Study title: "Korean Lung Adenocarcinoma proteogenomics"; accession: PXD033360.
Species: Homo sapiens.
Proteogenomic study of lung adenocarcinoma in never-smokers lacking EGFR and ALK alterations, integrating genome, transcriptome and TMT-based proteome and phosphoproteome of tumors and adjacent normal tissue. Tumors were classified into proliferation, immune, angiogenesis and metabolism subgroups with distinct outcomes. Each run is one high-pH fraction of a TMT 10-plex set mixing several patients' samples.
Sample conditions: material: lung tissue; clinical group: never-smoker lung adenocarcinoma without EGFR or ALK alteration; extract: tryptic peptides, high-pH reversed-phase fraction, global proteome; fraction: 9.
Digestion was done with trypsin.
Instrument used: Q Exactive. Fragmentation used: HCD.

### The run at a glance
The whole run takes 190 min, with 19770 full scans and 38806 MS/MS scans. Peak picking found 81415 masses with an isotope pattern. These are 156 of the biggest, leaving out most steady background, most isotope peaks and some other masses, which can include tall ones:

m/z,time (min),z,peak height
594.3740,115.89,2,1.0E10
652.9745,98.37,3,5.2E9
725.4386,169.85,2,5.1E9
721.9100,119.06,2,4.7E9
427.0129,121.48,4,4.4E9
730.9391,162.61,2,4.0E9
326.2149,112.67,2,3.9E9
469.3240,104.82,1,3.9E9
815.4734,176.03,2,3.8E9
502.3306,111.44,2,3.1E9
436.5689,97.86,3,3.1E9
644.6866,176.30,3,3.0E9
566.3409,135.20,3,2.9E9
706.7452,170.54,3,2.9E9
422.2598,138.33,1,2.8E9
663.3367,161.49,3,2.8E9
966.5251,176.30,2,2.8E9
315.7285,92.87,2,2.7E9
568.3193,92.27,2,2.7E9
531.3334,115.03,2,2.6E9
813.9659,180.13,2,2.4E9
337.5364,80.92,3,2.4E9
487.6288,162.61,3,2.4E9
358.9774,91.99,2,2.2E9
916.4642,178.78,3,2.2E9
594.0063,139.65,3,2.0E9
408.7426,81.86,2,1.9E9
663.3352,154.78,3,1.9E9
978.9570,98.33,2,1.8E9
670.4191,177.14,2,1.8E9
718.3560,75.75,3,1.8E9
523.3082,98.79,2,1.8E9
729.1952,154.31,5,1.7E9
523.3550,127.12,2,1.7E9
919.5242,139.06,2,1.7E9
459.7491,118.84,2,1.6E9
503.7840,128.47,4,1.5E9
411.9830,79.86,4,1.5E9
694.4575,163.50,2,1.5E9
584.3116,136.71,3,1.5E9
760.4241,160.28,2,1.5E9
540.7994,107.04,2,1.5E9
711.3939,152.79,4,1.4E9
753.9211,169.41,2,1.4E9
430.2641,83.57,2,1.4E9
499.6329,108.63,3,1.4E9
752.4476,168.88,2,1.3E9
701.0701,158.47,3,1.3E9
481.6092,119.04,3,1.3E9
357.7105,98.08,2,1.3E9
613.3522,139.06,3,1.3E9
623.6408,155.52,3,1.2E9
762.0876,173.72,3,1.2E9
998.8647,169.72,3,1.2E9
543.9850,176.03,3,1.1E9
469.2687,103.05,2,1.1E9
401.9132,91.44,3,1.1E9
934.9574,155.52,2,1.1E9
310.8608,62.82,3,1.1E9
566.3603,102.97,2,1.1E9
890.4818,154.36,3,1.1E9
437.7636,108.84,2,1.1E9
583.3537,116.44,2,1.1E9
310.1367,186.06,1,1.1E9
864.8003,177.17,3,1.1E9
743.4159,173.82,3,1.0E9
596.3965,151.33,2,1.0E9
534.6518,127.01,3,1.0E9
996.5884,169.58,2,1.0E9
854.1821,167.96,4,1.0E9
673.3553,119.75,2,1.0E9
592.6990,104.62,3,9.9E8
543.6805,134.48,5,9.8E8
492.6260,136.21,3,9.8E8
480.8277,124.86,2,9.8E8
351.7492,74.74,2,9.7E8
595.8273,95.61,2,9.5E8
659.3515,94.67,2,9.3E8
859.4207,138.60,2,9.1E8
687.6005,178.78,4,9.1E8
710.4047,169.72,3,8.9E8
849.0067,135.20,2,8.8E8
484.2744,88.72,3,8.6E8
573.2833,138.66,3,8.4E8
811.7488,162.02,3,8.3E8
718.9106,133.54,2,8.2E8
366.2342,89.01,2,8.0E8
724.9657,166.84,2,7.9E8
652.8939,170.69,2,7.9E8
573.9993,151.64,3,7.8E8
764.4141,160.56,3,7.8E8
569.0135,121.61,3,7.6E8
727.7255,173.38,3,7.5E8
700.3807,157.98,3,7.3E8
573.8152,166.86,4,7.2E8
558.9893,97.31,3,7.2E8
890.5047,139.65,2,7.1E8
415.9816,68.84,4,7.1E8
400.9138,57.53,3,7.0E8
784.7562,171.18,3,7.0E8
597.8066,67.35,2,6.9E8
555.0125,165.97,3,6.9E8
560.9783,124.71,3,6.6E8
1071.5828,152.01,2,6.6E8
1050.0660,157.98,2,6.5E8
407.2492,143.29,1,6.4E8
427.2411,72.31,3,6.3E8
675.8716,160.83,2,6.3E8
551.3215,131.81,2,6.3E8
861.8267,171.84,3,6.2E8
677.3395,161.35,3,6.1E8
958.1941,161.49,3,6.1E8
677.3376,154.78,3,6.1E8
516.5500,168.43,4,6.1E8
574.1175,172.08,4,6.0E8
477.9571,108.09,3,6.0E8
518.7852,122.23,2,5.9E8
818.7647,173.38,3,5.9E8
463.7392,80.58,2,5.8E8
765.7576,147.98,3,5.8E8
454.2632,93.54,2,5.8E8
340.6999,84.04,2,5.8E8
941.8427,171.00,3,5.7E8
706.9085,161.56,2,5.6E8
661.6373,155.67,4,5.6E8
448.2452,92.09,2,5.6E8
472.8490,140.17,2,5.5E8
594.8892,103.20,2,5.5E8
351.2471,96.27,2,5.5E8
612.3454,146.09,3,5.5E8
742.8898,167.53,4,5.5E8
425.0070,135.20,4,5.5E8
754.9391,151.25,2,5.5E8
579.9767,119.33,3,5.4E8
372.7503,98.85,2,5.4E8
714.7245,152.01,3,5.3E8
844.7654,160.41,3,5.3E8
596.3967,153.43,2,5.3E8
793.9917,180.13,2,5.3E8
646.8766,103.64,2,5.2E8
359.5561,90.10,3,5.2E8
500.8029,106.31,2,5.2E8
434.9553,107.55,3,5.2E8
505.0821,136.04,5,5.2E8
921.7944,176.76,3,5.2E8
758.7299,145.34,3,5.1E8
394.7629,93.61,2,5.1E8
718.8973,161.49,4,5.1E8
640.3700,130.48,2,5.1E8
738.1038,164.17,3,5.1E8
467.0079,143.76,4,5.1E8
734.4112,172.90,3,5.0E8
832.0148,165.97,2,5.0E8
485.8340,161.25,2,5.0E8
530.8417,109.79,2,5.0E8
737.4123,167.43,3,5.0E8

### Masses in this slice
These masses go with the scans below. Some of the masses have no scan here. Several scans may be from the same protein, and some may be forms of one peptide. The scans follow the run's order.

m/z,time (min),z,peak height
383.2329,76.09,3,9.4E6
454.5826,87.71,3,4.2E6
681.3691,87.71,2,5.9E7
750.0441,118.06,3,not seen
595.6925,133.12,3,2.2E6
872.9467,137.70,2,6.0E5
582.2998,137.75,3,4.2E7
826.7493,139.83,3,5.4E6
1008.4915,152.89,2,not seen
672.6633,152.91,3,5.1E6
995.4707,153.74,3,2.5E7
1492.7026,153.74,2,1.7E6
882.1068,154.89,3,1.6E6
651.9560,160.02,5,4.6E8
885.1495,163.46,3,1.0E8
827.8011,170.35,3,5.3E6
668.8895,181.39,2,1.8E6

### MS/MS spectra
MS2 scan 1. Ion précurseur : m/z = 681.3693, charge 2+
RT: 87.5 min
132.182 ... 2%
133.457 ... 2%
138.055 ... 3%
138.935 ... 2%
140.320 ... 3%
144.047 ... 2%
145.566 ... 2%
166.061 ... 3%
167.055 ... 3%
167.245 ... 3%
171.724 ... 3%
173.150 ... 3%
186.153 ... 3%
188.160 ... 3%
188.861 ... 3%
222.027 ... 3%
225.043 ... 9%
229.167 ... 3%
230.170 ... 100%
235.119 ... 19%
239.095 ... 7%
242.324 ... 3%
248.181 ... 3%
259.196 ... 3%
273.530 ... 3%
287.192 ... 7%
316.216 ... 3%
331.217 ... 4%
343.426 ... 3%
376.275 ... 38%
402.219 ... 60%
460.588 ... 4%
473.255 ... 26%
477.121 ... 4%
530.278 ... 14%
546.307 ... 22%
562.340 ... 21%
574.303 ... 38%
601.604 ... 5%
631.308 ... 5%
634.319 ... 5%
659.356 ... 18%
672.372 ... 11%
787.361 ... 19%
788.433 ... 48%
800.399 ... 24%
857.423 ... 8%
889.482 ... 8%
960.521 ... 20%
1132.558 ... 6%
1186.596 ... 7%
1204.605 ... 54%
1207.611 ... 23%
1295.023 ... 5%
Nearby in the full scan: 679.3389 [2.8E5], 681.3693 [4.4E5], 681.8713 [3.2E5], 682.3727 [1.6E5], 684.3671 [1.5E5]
Ranked matches:
1) (tmt)-GDATPEGEK(tmt): 99%
From: Hypoxia up-regulated protein 1 (HYOU1, Q9Y4L1)
Assigned peaks: 376.275 (y_1), 562.340 (y_3), 788.433 (y_5), 889.482 (y_6), 960.521 (y_7), 287.192 (b_1), 402.219 (b_2), 473.255 (b_3), 574.303 (b_4), 800.399 (b_6), 857.423 (b_7), 259.196 (a_1), 546.307 (a_4), 230.170 (cleaved tag)

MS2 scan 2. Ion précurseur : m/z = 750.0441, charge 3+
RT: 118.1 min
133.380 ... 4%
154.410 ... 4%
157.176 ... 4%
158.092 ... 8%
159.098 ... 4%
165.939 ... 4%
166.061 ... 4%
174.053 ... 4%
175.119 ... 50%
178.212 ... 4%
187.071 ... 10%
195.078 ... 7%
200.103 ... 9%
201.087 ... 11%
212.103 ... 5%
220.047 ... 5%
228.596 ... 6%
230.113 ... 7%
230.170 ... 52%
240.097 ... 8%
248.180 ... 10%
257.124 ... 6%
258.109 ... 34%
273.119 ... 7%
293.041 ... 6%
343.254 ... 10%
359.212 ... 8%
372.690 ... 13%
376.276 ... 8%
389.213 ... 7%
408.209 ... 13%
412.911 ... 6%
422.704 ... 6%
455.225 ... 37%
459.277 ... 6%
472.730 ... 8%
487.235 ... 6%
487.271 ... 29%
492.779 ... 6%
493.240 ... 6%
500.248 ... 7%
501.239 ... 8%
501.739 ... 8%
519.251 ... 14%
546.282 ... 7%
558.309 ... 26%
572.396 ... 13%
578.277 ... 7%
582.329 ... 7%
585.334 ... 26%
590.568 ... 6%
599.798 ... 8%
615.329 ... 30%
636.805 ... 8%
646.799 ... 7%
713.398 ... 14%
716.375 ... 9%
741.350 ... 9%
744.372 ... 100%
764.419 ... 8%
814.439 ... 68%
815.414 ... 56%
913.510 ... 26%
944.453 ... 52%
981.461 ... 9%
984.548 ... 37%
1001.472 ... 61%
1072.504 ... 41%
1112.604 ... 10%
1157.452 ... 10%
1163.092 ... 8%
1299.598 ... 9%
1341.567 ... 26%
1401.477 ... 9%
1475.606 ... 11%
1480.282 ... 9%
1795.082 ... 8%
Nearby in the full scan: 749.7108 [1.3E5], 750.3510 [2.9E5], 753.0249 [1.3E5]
Ranked matches:
1) (tmt)-EQAGEAEGAQAVTQLM(ox)VDR: 99%
From: AP-3 complex subunit delta-1 (AP3D1, O14617)
Assigned peaks: 175.119 (y_1), 389.213 (y_3), 359.212 (b_1), 487.271 (b_2), 558.309 (b_3), 615.329 (b_4), 744.372 (b_5), 815.414 (b_6), 944.453 (b_7), 1001.472 (b_8), 1072.504 (b_9), 158.092 (y_1-NH3), 273.119 (y_2-NH3), 585.334 (y_5-CH4SO), 713.398 (y_6-CH4SO), 814.439 (y_7-CH4SO), 913.510 (y_8-CH4SO), 984.548 (y_9-CH4SO), 1112.604 (y_10-CH4SO), 459.277 (a_2), 716.375 (a_5), 240.097 (int AGE-H2O), 257.124 (int QAG), 258.109 (int AGE), 230.170 (cleaved tag)

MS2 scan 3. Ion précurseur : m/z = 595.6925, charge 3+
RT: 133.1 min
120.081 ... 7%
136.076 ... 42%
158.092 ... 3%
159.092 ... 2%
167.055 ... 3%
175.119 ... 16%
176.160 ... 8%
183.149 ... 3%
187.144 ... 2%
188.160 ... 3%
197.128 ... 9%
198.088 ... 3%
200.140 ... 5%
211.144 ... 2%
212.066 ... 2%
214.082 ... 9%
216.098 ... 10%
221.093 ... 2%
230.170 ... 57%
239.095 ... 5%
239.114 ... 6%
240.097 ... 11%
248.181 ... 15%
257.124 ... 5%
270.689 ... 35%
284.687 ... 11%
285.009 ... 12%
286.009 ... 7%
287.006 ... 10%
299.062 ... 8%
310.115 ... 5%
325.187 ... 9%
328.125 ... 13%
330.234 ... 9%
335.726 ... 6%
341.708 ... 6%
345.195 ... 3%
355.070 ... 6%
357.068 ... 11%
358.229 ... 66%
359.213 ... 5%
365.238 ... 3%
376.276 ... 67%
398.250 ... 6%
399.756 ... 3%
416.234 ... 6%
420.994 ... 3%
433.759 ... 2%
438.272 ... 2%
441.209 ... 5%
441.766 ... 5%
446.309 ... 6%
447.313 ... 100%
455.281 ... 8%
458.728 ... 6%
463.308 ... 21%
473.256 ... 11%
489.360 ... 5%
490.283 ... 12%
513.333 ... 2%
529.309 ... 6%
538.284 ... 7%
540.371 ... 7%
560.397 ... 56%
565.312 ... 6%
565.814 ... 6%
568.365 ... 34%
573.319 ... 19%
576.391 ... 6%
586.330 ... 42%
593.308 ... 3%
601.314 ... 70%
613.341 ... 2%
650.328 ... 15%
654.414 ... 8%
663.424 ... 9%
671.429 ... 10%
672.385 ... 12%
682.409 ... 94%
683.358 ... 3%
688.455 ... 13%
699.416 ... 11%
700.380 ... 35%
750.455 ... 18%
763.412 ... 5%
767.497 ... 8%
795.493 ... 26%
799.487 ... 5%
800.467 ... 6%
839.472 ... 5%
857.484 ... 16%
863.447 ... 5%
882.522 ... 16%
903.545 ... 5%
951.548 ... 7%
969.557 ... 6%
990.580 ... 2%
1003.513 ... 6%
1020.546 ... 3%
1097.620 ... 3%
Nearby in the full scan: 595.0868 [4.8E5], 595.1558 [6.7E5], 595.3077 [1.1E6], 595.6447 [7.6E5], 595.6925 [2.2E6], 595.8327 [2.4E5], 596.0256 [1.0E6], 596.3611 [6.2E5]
Ranked matches:
1) (tmt)-QPINISSQQLAK(tmt): 99%
From: Carbonic anhydrase 13 (CA13, Q8N1Q1)
Assigned peaks: 376.276 (y_1), 447.313 (y_2), 560.397 (y_3), 688.455 (y_4), 903.545 (y_6), 990.580 (y_7), 358.229 (b_1), 455.281 (b_2), 568.365 (b_3), 682.409 (b_4), 795.493 (b_5), 882.522 (b_6), 969.557 (b_7), 1097.620 (b_8), 671.429 (y_4-NH3), 799.487 (y_5-NH3), 951.548 (b_7-H2O), 330.234 (a_1), 540.371 (a_3), 654.414 (a_4), 767.497 (a_5), 325.187 (int PIN), 438.272 (int PINI), 230.170 (cleaved tag)

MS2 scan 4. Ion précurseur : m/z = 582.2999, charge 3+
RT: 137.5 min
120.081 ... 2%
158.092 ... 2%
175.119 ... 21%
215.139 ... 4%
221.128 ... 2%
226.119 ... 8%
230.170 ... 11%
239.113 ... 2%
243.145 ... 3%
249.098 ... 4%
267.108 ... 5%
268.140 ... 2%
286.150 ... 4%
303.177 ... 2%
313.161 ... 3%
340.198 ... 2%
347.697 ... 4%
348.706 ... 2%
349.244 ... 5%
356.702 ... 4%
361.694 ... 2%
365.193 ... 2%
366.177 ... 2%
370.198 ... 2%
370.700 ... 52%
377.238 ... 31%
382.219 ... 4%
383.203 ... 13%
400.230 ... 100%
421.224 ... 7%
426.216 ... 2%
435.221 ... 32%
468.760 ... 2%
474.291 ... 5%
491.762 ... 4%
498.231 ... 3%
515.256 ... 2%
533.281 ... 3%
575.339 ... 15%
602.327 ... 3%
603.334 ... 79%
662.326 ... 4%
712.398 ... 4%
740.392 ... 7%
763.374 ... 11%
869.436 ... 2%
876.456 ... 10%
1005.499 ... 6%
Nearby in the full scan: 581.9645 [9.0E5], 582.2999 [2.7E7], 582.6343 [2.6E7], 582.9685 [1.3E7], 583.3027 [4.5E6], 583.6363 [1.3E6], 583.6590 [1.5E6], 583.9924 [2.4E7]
Ranked matches:
1) (tmt)-FPEHELTFDPQR: 99%
From: Hypoxia up-regulated protein 1 (HYOU1, Q9Y4L1)
Assigned peaks: 175.119 (y_1), 303.177 (y_2), 400.230 (y_3), 515.256 (y_4), 662.326 (y_5), 763.374 (y_6), 876.456 (y_7), 1005.499 (y_8), 377.238 (b_1), 474.291 (b_2), 603.334 (b_3), 740.392 (b_4), 370.700 (b_4++), 869.436 (b_5), 435.221 (b_5++), 491.762 (b_6++), 158.092 (y_1-NH3), 286.150 (y_2-NH3), 382.219 (y_3-H2O), 383.203 (y_3-NH3), 498.231 (y_4-NH3), 361.694 (b_4-H2O++), 426.216 (b_5-H2O++), 533.281 (b_7-H2O++), 349.244 (a_1), 575.339 (a_3), 712.398 (a_4), 215.139 (int LT), 226.119 (int PQ), 239.113 (int EH-CO), 249.098 (int EH-H2O), 267.108 (int EH), 120.081 (imm F), 230.170 (cleaved tag)

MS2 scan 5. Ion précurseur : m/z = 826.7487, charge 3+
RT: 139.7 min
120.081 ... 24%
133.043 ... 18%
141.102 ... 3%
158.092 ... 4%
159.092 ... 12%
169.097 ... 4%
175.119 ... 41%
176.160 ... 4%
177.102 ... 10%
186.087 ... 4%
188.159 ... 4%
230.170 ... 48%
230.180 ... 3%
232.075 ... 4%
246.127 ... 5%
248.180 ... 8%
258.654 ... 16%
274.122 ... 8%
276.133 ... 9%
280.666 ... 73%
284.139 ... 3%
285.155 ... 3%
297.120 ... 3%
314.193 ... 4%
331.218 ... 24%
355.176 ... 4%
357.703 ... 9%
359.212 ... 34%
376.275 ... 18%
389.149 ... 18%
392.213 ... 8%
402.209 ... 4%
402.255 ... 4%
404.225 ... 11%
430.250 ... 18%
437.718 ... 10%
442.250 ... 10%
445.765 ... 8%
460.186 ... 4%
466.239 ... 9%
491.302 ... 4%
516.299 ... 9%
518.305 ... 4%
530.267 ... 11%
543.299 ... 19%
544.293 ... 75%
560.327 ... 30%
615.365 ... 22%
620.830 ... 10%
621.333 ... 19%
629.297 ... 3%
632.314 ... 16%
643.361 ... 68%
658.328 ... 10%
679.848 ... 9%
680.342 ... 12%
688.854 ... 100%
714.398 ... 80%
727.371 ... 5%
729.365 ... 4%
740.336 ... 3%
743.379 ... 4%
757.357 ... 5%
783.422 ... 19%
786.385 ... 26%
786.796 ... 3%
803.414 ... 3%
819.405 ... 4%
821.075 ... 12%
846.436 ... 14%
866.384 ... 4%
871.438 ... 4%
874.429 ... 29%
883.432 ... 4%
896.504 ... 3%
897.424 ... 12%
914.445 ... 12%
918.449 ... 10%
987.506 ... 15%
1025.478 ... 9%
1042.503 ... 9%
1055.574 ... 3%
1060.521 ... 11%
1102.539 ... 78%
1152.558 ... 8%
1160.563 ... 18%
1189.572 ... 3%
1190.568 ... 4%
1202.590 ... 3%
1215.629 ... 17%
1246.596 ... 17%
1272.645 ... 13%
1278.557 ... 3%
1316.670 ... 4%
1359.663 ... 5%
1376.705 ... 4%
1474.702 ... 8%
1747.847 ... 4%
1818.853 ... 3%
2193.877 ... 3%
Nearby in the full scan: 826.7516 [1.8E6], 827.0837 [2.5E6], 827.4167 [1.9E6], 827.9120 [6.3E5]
Ranked matches:
1) (tmt)-EANVAC(cam)LDLGFQQGADTQRR: 99%
From: Complement factor I (CFI, P05156)
Assigned peaks: 175.119 (y_1), 331.218 (y_2), 560.327 (y_4), 280.666 (y_4++), 803.414 (y_7), 402.209 (y_7++), 466.239 (y_8++), 530.267 (y_9++), 632.314 (y_11++), 1376.705 (y_12), 688.854 (y_12++), 918.449 (y_16++), 1060.521 (y_19++), 359.212 (b_1), 430.250 (b_2), 544.293 (b_3), 643.361 (b_4), 714.398 (b_5), 874.429 (b_6), 987.506 (b_7), 1102.539 (b_8), 1215.629 (b_9), 1272.645 (b_10), 1152.558 (b_19++), 158.092 (y_1-NH3), 314.193 (y_2-NH3), 442.250 (y_3-NH3), 543.299 (y_4-NH3), 658.328 (y_5-NH3), 729.365 (y_6-NH3), 786.385 (y_7-NH3), 914.445 (y_8-NH3), 1042.503 (y_9-NH3), 1189.572 (y_10-NH3), 1246.596 (y_11-NH3), 679.848 (y_12-H2O++), 680.342 (y_12-NH3++), 1474.702 (y_13-NH3), 1818.853 (y_16-NH3), 402.255 (a_2), 516.299 (a_3), 615.365 (a_4), 846.436 (a_6), 821.075 (parent-NH3+++), 186.087 (int AN), 232.075 (int AC(cam)), 246.127 (int C(cam)L-CO), 274.122 (int C(cam)L), 276.133 (int FQ), 285.155 (int ANV), 389.149 (int C(cam)LD), 460.186 (int AC(cam)LD), 120.081 (imm F), 133.043 (imm C(cam)), 230.170 (cleaved tag), 1190.568 (y_10-NH3 isotope)

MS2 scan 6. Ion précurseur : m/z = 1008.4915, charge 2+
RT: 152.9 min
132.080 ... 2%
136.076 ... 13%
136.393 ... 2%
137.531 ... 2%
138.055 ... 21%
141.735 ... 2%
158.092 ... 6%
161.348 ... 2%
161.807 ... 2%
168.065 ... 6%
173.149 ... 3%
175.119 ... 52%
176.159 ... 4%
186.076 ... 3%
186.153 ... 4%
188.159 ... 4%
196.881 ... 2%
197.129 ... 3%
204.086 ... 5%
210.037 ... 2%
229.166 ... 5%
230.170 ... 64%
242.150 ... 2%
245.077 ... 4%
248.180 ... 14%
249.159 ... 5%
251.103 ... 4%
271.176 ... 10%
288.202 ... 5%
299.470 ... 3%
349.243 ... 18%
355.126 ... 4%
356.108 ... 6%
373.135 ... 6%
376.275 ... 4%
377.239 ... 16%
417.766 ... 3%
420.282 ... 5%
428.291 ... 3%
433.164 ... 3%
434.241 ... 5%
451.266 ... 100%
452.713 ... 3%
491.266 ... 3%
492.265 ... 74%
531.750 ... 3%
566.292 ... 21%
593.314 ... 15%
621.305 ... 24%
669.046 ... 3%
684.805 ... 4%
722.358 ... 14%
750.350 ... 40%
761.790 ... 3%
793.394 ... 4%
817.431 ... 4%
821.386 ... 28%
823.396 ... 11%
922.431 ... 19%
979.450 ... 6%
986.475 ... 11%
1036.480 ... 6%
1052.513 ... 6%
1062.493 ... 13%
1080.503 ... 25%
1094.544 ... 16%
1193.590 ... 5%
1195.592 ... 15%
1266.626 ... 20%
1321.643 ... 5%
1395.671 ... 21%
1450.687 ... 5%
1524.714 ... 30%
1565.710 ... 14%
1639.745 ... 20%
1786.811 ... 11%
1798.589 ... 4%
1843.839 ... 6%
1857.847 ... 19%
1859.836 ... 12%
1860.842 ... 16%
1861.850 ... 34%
Ranked matches:
1) (tmt)-FDEEATGTIQEDYLR: 99%
From: Myosin regulatory light chain 12A (MYL12A, P19105) (or a close relative)
Assigned peaks: 175.119 (y_1), 288.202 (y_2), 451.266 (y_3), 566.292 (y_4), 823.396 (y_6), 1094.544 (y_9), 1195.592 (y_10), 1266.626 (y_11), 1395.671 (y_12), 1524.714 (y_13), 1639.745 (y_14), 377.239 (b_1), 492.265 (b_2), 621.305 (b_3), 750.350 (b_4), 821.386 (b_5), 922.431 (b_6), 979.450 (b_7), 1080.503 (b_8), 1193.590 (b_9), 1321.643 (b_10), 1450.687 (b_11), 1565.710 (b_12), 158.092 (y_1-NH3), 271.176 (y_2-NH3), 434.241 (y_3-NH3), 1062.493 (b_8-H2O), 349.243 (a_1), 593.314 (a_3), 722.358 (a_4), 793.394 (a_5), 1052.513 (a_8), 242.150 (int IQ), 245.077 (int DE), 355.126 (int QED-H2O), 373.135 (int QED), 136.076 (imm Y), 230.170 (cleaved tag)

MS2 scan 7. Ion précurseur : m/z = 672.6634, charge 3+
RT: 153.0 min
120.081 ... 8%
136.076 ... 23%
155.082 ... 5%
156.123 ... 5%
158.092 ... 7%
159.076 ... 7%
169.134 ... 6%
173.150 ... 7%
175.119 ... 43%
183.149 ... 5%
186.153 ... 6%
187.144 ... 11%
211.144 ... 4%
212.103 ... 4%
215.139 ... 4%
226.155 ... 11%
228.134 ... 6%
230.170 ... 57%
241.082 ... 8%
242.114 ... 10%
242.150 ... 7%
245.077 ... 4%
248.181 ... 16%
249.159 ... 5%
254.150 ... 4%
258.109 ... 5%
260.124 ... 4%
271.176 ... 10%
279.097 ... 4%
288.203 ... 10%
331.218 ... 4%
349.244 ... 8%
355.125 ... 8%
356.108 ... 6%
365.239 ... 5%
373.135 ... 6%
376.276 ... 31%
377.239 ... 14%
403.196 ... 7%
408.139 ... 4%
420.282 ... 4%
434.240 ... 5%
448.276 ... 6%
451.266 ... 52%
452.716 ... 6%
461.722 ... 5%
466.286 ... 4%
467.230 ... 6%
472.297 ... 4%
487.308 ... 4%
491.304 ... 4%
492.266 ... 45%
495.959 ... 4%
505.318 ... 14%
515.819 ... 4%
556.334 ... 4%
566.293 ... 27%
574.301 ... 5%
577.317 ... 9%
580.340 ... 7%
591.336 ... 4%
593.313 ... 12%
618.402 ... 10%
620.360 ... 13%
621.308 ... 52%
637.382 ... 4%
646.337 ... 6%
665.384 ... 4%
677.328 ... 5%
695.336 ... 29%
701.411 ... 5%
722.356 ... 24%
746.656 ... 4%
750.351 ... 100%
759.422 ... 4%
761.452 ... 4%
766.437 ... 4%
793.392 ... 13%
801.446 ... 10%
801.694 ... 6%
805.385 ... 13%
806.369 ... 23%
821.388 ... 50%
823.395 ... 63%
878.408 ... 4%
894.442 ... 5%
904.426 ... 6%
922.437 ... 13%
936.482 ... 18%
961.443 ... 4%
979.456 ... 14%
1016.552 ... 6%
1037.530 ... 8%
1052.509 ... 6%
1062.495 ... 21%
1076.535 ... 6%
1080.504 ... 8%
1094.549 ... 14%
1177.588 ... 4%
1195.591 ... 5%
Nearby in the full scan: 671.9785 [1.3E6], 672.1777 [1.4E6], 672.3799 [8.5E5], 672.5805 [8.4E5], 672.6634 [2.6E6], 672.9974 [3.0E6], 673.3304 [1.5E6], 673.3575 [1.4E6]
Same neutral mass as scan 6, in a different charge state and at about the same time. The peaks in common include scan 6's b_8, y_1, y_2, y_3, y_4, y_6, y_9 and y_10.
Ranked matches:
1) (tmt)-FDEEATGTIQEDYLR: 99%
From: Myosin regulatory light chain 12A (MYL12A, P19105) (or a close relative)
Assigned peaks: 175.119 (y_1), 288.203 (y_2), 451.266 (y_3), 566.293 (y_4), 695.336 (y_5), 823.395 (y_6), 936.482 (y_7), 1037.530 (y_8), 1094.549 (y_9), 1195.591 (y_10), 377.239 (b_1), 492.266 (b_2), 621.308 (b_3), 750.351 (b_4), 821.388 (b_5), 922.437 (b_6), 979.456 (b_7), 1080.504 (b_8), 158.092 (y_1-NH3), 271.176 (y_2-NH3), 434.240 (y_3-NH3), 677.328 (y_5-H2O), 805.385 (y_6-H2O), 806.369 (y_6-NH3), 403.196 (y_6-H2O++), 1076.535 (y_9-H2O), 1177.588 (y_10-H2O), 904.426 (b_6-H2O), 961.443 (b_7-H2O), 1062.495 (b_8-H2O), 349.244 (a_1), 593.313 (a_3), 722.356 (a_4), 793.392 (a_5), 894.442 (a_6), 1052.509 (a_8), 159.076 (int TG), 187.144 (int TI-CO), 215.139 (int TI), 242.114 (int TGT-H2O), 242.150 (int IQ), 245.077 (int DE), 258.109 (int QE), 260.124 (int TGT), 279.097 (int DY), 355.125 (int QED-H2O), 373.135 (int QED), 408.139 (int EDY), 120.081 (imm F), 136.076 (imm Y), 230.170 (cleaved tag)

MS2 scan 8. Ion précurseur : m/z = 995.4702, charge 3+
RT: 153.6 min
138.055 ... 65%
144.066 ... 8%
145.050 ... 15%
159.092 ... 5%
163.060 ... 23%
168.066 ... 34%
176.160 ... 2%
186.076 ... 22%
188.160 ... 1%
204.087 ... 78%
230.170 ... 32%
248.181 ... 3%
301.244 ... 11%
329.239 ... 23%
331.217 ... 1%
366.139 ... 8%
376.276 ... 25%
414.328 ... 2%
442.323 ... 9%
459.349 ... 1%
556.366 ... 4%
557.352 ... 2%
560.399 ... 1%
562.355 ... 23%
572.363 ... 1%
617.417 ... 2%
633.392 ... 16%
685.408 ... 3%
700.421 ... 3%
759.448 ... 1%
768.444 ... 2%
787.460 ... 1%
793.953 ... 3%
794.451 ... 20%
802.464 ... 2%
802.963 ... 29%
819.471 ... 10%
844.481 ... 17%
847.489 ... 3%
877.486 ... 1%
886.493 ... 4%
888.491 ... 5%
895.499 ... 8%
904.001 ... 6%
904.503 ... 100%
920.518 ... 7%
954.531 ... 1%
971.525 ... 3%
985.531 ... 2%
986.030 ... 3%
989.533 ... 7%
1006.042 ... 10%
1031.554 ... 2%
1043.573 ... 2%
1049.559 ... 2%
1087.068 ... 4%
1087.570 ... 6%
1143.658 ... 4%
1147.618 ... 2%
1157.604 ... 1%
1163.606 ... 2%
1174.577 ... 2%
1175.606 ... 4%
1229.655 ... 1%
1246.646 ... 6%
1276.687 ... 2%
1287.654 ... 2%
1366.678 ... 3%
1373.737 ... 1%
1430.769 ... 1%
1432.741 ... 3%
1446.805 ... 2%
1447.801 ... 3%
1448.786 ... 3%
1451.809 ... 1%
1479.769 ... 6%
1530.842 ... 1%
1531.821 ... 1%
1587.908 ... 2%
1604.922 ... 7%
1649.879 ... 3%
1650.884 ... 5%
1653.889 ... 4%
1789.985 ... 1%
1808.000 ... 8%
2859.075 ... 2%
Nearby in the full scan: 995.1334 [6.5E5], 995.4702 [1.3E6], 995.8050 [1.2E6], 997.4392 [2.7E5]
Ranked matches:
1) (tmt)-VIN(HexNAc2Hex6)ETWAWK(tmt) picked at isotope +1: 90%
From: Hypoxia up-regulated protein 1 (HYOU1, Q9Y4L1)
Assigned peaks: 376.276 (y_1), 562.355 (y_2), 633.392 (y_3), 819.471 (y_4), 920.518 (y_5), 1049.559 (y_6), 1163.606 (y_7), 1276.687 (y_8), 329.239 (b_1), 442.323 (b_2), 556.366 (b_3), 685.408 (b_4), 1043.573 (b_7), 1229.655 (b_8), 1031.554 (y_6-H2O), 768.444 (b_5-H2O), 954.531 (b_6-H2O), 301.244 (a_1), 414.328 (a_2), 138.055 (HexNAc fragment oxonium), 144.066 (HexNAc fragment oxonium), 168.066 (HexNAc-2H2O oxonium), 186.076 (HexNAc-H2O oxonium), 204.087 (HexNAc oxonium), 366.139 (HexHexNAc oxonium), 802.963 (Y0++), 904.503 (Y1++), 1006.042 (Y2++), 1087.068 (Y3++), 1604.922 (Y0), 1808.000 (Y1), 159.092 (imm W), 230.170 (cleaved tag), 1087.570 (Y3++ isotope)

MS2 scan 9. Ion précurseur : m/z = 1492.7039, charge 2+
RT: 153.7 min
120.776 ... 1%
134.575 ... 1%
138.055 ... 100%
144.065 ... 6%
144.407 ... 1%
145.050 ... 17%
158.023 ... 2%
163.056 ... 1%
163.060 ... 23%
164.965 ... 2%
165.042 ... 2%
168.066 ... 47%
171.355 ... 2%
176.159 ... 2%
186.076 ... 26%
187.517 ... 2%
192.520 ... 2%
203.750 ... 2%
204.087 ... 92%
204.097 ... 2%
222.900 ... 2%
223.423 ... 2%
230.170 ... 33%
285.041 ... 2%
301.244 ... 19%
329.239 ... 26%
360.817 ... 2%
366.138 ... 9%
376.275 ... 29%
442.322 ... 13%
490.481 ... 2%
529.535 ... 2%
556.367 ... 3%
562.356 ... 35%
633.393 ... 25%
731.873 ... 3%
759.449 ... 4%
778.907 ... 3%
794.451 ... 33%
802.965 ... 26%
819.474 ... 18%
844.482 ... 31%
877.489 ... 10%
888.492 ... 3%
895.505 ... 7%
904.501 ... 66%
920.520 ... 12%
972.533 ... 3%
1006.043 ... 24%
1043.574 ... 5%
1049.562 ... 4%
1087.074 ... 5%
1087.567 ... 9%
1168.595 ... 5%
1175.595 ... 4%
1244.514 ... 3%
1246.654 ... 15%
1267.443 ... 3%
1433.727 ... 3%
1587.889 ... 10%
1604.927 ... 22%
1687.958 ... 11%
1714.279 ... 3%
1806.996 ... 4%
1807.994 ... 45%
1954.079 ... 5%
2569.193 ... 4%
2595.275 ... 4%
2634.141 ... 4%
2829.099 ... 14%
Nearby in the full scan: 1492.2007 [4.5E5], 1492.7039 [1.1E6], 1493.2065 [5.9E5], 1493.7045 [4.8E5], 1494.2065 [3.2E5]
Ranked matches:
1) (tmt)-VINETWAWK(tmt) with an N-glycan of about 1378 Da, composition not settled, taking the precursor as the M+1 isotope peak: 90%
From: Hypoxia up-regulated protein 1 (HYOU1, Q9Y4L1)
Assigned peaks: 376.275 (y_1), 562.356 (y_2), 633.393 (y_3), 819.474 (y_4), 920.520 (y_5), 1049.562 (y_6), 329.239 (b_1), 442.322 (b_2), 556.367 (b_3), 972.533 (b_6), 1043.574 (b_7), 301.244 (a_1), 138.055 (HexNAc fragment oxonium), 144.065 (HexNAc fragment oxonium), 168.066 (HexNAc-2H2O oxonium), 186.076 (HexNAc-H2O oxonium), 204.087 (HexNAc oxonium), 366.138 (HexHexNAc oxonium), 802.965 (Y0++), 904.501 (Y1++), 1006.043 (Y2++), 1087.074 (Y3++), 1604.927 (Y0), 1807.994 (Y1), 230.170 (cleaved tag), 1087.567 (Y3++ isotope)

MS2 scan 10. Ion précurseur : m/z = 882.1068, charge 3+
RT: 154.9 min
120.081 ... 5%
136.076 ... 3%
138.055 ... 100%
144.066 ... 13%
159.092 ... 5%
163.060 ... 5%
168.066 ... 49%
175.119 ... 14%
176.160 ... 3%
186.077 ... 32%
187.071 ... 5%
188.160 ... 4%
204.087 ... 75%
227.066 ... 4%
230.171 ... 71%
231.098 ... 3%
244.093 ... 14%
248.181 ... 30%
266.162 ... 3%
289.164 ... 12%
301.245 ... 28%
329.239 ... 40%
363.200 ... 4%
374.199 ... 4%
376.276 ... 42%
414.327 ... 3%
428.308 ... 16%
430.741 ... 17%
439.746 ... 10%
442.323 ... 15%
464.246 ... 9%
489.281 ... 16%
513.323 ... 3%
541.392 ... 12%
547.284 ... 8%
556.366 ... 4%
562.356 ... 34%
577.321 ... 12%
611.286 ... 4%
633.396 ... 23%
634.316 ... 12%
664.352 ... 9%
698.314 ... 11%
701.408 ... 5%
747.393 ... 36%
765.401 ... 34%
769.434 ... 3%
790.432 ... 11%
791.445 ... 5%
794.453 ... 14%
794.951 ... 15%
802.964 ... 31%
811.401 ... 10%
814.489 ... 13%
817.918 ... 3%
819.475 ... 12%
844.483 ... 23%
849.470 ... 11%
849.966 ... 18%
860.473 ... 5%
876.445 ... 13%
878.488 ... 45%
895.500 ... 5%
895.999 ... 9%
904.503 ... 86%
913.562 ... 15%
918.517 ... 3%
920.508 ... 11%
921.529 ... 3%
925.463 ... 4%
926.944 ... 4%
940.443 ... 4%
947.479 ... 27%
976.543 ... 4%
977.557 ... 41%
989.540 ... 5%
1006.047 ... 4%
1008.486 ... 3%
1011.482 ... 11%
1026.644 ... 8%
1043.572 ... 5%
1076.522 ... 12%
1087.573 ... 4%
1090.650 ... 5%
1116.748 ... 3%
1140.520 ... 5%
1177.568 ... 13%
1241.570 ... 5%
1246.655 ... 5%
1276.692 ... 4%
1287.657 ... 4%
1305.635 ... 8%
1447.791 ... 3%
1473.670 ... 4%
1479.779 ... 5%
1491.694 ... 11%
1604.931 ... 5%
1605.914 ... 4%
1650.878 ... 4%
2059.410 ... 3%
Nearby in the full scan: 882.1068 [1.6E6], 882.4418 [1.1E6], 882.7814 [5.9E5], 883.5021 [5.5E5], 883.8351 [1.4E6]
Ranked matches:
1) (tmt)-VINETWAWK(tmt), glycosylated (about 1038 Da of glycan, composition uncertain), taking the precursor as the M+1 isotope peak: 90%
From: Hypoxia up-regulated protein 1 (HYOU1, Q9Y4L1)
Assigned peaks: 376.276 (y_1), 562.356 (y_2), 633.396 (y_3), 819.475 (y_4), 1276.692 (y_8), 329.239 (b_1), 442.323 (b_2), 556.366 (b_3), 1043.572 (b_7), 769.434 (b_5-NH3), 301.245 (a_1), 414.327 (a_2), 138.055 (HexNAc fragment oxonium), 144.066 (HexNAc fragment oxonium), 168.066 (HexNAc-2H2O oxonium), 186.077 (HexNAc-H2O oxonium), 204.087 (HexNAc oxonium), 802.964 (Y0++), 904.503 (Y1++), 1006.047 (Y2++), 1604.931 (Y0), 231.098 (int ET), 244.093 (int NE), 159.092 (imm W), 230.171 (cleaved tag)

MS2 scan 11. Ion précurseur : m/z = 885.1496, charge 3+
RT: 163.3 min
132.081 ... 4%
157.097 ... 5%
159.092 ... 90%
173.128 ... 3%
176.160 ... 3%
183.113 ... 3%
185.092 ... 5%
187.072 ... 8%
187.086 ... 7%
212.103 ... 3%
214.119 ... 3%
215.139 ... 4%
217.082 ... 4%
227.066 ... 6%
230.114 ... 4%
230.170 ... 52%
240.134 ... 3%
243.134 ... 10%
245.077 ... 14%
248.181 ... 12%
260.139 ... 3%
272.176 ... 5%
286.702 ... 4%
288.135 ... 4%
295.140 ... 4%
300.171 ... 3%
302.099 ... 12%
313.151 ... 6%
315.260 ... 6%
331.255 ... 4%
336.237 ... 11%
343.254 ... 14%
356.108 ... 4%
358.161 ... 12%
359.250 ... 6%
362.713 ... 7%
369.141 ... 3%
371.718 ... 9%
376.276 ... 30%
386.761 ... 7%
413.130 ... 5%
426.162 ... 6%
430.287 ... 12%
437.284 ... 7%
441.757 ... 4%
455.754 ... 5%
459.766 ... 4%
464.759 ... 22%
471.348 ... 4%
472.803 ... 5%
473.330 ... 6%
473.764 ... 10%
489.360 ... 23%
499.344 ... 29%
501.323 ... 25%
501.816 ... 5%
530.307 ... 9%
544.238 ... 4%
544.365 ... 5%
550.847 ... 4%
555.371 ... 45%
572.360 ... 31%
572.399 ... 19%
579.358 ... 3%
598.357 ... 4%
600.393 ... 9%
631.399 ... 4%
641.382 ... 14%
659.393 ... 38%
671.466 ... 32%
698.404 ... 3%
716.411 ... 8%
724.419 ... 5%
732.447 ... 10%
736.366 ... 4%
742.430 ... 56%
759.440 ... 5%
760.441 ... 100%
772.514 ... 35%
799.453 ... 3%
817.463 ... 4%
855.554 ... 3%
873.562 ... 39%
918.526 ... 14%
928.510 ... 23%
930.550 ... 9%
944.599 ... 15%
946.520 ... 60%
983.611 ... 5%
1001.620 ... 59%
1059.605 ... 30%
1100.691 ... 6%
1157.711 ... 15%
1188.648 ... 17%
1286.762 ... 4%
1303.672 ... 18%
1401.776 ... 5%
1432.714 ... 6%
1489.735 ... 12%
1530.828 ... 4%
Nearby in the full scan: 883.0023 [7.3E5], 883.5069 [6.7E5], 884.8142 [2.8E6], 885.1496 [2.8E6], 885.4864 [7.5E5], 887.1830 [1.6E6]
Ranked matches:
1) (tmt)-LSAASTWLEDEGVGATTVM(ox)LK(tmt): 90%
From: Hypoxia up-regulated protein 1 (HYOU1, Q9Y4L1)
Assigned peaks: 376.276 (y_1), 489.360 (y_2), 343.254 (b_1), 430.287 (b_2), 501.323 (b_3), 572.360 (b_4), 659.393 (b_5), 760.441 (b_6), 946.520 (b_7), 1059.605 (b_8), 1188.648 (b_9), 1303.672 (b_10), 1432.714 (b_11), 1489.735 (b_12), 359.250 (y_1-NH3), 471.348 (y_2-H2O), 572.399 (y_3-CH4SO), 671.466 (y_4-CH4SO), 772.514 (y_5-CH4SO), 873.562 (y_6-CH4SO), 944.599 (y_7-CH4SO), 1001.620 (y_8-CH4SO), 1100.691 (y_9-CH4SO), 1157.711 (y_10-CH4SO), 1401.776 (y_12-CH4SO), 1530.828 (y_13-CH4SO), 641.382 (b_5-H2O), 742.430 (b_6-H2O), 928.510 (b_7-H2O), 315.260 (a_1), 473.330 (a_3), 544.365 (a_4), 631.399 (a_5), 732.447 (a_6), 918.526 (a_7), 157.097 (int GV), 187.072 (int EG), 212.103 (int SAA-H2O), 214.119 (int GVG), 215.139 (int LE-CO), 217.082 (int ED-CO), 227.066 (int ED-H2O), 230.114 (int SAA), 243.134 (int LE), 245.077 (int ED), 260.139 (int TW-CO), 272.176 (int WL-CO), 288.135 (int TW), 300.171 (int WL), 302.099 (int DEG), 358.161 (int LED), 544.238 (int WLED), 159.092 (imm W), 230.170 (cleaved tag)

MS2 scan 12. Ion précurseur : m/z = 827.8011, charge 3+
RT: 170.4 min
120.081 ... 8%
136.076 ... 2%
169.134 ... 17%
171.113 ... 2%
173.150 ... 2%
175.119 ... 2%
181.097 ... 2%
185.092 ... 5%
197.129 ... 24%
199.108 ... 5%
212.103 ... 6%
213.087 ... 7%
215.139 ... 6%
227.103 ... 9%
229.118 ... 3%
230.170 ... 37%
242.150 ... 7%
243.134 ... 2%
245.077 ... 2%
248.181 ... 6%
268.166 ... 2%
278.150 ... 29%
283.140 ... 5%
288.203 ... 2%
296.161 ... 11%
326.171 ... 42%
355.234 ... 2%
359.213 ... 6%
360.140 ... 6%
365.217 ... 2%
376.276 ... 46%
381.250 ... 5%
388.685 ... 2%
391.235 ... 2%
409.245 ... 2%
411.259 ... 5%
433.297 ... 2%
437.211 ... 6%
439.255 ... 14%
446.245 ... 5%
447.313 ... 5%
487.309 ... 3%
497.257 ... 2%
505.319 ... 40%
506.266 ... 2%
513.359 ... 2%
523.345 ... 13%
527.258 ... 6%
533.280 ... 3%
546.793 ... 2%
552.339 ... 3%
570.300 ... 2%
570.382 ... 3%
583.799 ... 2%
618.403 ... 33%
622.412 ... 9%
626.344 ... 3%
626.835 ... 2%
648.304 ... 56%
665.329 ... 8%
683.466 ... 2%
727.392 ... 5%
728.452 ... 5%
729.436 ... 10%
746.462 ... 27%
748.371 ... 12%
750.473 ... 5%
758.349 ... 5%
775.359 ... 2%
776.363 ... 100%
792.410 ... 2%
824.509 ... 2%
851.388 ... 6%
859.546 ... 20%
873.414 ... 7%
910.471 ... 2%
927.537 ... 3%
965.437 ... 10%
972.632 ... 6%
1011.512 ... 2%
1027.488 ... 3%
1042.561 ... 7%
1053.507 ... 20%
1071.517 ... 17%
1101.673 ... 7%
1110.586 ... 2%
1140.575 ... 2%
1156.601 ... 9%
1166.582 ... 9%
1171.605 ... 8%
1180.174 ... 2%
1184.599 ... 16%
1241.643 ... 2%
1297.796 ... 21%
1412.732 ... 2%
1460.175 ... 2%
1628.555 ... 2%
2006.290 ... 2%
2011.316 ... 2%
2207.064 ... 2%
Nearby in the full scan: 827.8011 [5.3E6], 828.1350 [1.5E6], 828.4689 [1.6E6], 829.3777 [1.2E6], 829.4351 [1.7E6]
Ranked matches:
1) (tmt)-ESSDQPPTIPVEILQLEK(tmt): 99%
From: Glutathione S-transferase C-terminal domain-containing protein (GSTCD, Q8NEC7)
Assigned peaks: 376.276 (y_1), 505.319 (y_2), 618.403 (y_3), 746.462 (y_4), 859.546 (y_5), 972.632 (y_6), 1101.673 (y_7), 1297.796 (y_9), 359.213 (b_1), 446.245 (b_2), 533.280 (b_3), 648.304 (b_4), 776.363 (b_5), 873.414 (b_6), 1071.517 (b_8), 1184.599 (b_9), 487.309 (y_2-H2O), 728.452 (y_4-H2O), 729.436 (y_4-NH3), 365.217 (y_4-NH3++), 758.349 (b_5-H2O), 1053.507 (b_8-H2O), 1166.582 (b_9-H2O), 748.371 (a_5), 1156.601 (a_9), 169.134 (int PV-CO), 171.113 (int PT-CO), 181.097 (int PT-H2O), 197.129 (int PV), 199.108 (int PT), 215.139 (int TI), 229.118 (int VE), 242.150 (int LQ), 243.134 (int EI), 278.150 (int PPT-H2O), 296.161 (int PPT), 326.171 (int PVE), 355.234 (int ILQ), 409.245 (int PPTI), 411.259 (int TIPV), 439.255 (int IPVE), 552.339 (int PVEIL), 230.170 (cleaved tag)

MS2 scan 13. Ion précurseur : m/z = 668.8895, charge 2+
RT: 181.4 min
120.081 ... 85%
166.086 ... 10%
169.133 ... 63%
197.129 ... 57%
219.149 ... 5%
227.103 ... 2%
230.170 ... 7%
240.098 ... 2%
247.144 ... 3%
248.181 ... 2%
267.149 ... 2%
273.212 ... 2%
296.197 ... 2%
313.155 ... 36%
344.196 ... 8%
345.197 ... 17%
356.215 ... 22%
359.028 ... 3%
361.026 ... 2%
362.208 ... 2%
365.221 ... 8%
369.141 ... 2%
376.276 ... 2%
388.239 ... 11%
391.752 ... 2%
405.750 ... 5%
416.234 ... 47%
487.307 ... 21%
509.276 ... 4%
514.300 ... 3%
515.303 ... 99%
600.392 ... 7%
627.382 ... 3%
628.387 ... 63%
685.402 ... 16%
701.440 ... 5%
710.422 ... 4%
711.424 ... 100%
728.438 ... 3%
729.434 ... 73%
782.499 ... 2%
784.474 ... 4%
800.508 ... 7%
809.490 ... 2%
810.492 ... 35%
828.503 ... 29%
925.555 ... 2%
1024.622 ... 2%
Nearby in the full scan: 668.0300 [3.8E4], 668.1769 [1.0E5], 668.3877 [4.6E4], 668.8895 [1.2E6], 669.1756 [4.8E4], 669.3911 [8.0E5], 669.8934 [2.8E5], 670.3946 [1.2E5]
Ranked matches:
1) (tmt)-DAVITVPVFF: 99%
From: Hypoxia up-regulated protein 1 (HYOU1, Q9Y4L1)
Assigned peaks: 166.086 (y_1), 313.155 (y_2), 509.276 (y_4), 345.197 (b_1), 416.234 (b_2), 515.303 (b_3), 628.387 (b_4), 729.434 (b_5), 828.503 (b_6), 925.555 (b_7), 1024.622 (b_8), 711.424 (b_5-H2O), 810.492 (b_6-H2O), 388.239 (a_2), 487.307 (a_3), 600.392 (a_4), 701.440 (a_5), 800.508 (a_6), 169.133 (int VP-CO), 197.129 (int VP), 219.149 (int VF-CO), 247.144 (int VF), 296.197 (int VPV), 344.196 (int PVF), 120.081 (imm F), 230.170 (cleaved tag)

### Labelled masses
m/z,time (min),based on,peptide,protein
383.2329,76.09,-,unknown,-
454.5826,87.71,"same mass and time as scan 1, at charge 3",(tmt)-GDATPEGEK(tmt),HYOU1
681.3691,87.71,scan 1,(tmt)-GDATPEGEK(tmt),HYOU1
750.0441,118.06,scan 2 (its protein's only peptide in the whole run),(tmt)-EQAGEAEGAQAVTQLM(ox)VDR,AP3D1 (rests on one peptide)
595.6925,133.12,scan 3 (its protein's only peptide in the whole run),(tmt)-QPINISSQQLAK(tmt),CA13 (rests on one peptide)
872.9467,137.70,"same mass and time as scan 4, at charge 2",(tmt)-FPEHELTFDPQR,HYOU1
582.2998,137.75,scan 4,(tmt)-FPEHELTFDPQR,HYOU1
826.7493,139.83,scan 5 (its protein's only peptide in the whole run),(tmt)-EANVAC(cam)LDLGFQQGADTQRR,CFI (rests on one peptide)
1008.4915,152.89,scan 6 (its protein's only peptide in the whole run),(tmt)-FDEEATGTIQEDYLR,MYL12A (or a close relative) (rests on one peptide)
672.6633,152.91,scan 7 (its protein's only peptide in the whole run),(tmt)-FDEEATGTIQEDYLR,MYL12A (or a close relative) (rests on one peptide)
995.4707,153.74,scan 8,(tmt)-VIN(HexNAc2Hex6)ETWAWK(tmt) picked at isotope +1,HYOU1
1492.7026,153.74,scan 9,"(tmt)-VINETWAWK(tmt) plus an N-glycan near 1378 Da; its composition is open, taking the precursor as the M+1 isotope peak",HYOU1
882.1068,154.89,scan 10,"(tmt)-VINETWAWK(tmt) carrying about 1038 Da of N-glycan of unsettled composition, taking the precursor as the M+1 isotope peak",HYOU1
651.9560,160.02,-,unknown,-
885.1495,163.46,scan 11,(tmt)-LSAASTWLEDEGVGATTVM(ox)LK(tmt),HYOU1
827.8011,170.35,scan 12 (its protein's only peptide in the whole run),(tmt)-ESSDQPPTIPVEILQLEK(tmt),GSTCD (rests on one peptide)
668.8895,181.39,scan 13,(tmt)-DAVITVPVFF,HYOU1

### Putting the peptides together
- Scans 1, 4, 8, 9, 10, 11 and 13: 5 peptides of Hypoxia up-regulated protein 1 (HYOU1, Q9Y4L1). These scans cover residues 120-131, 171-180, 643-651, 775-795 and 860-868 of its 999 residues.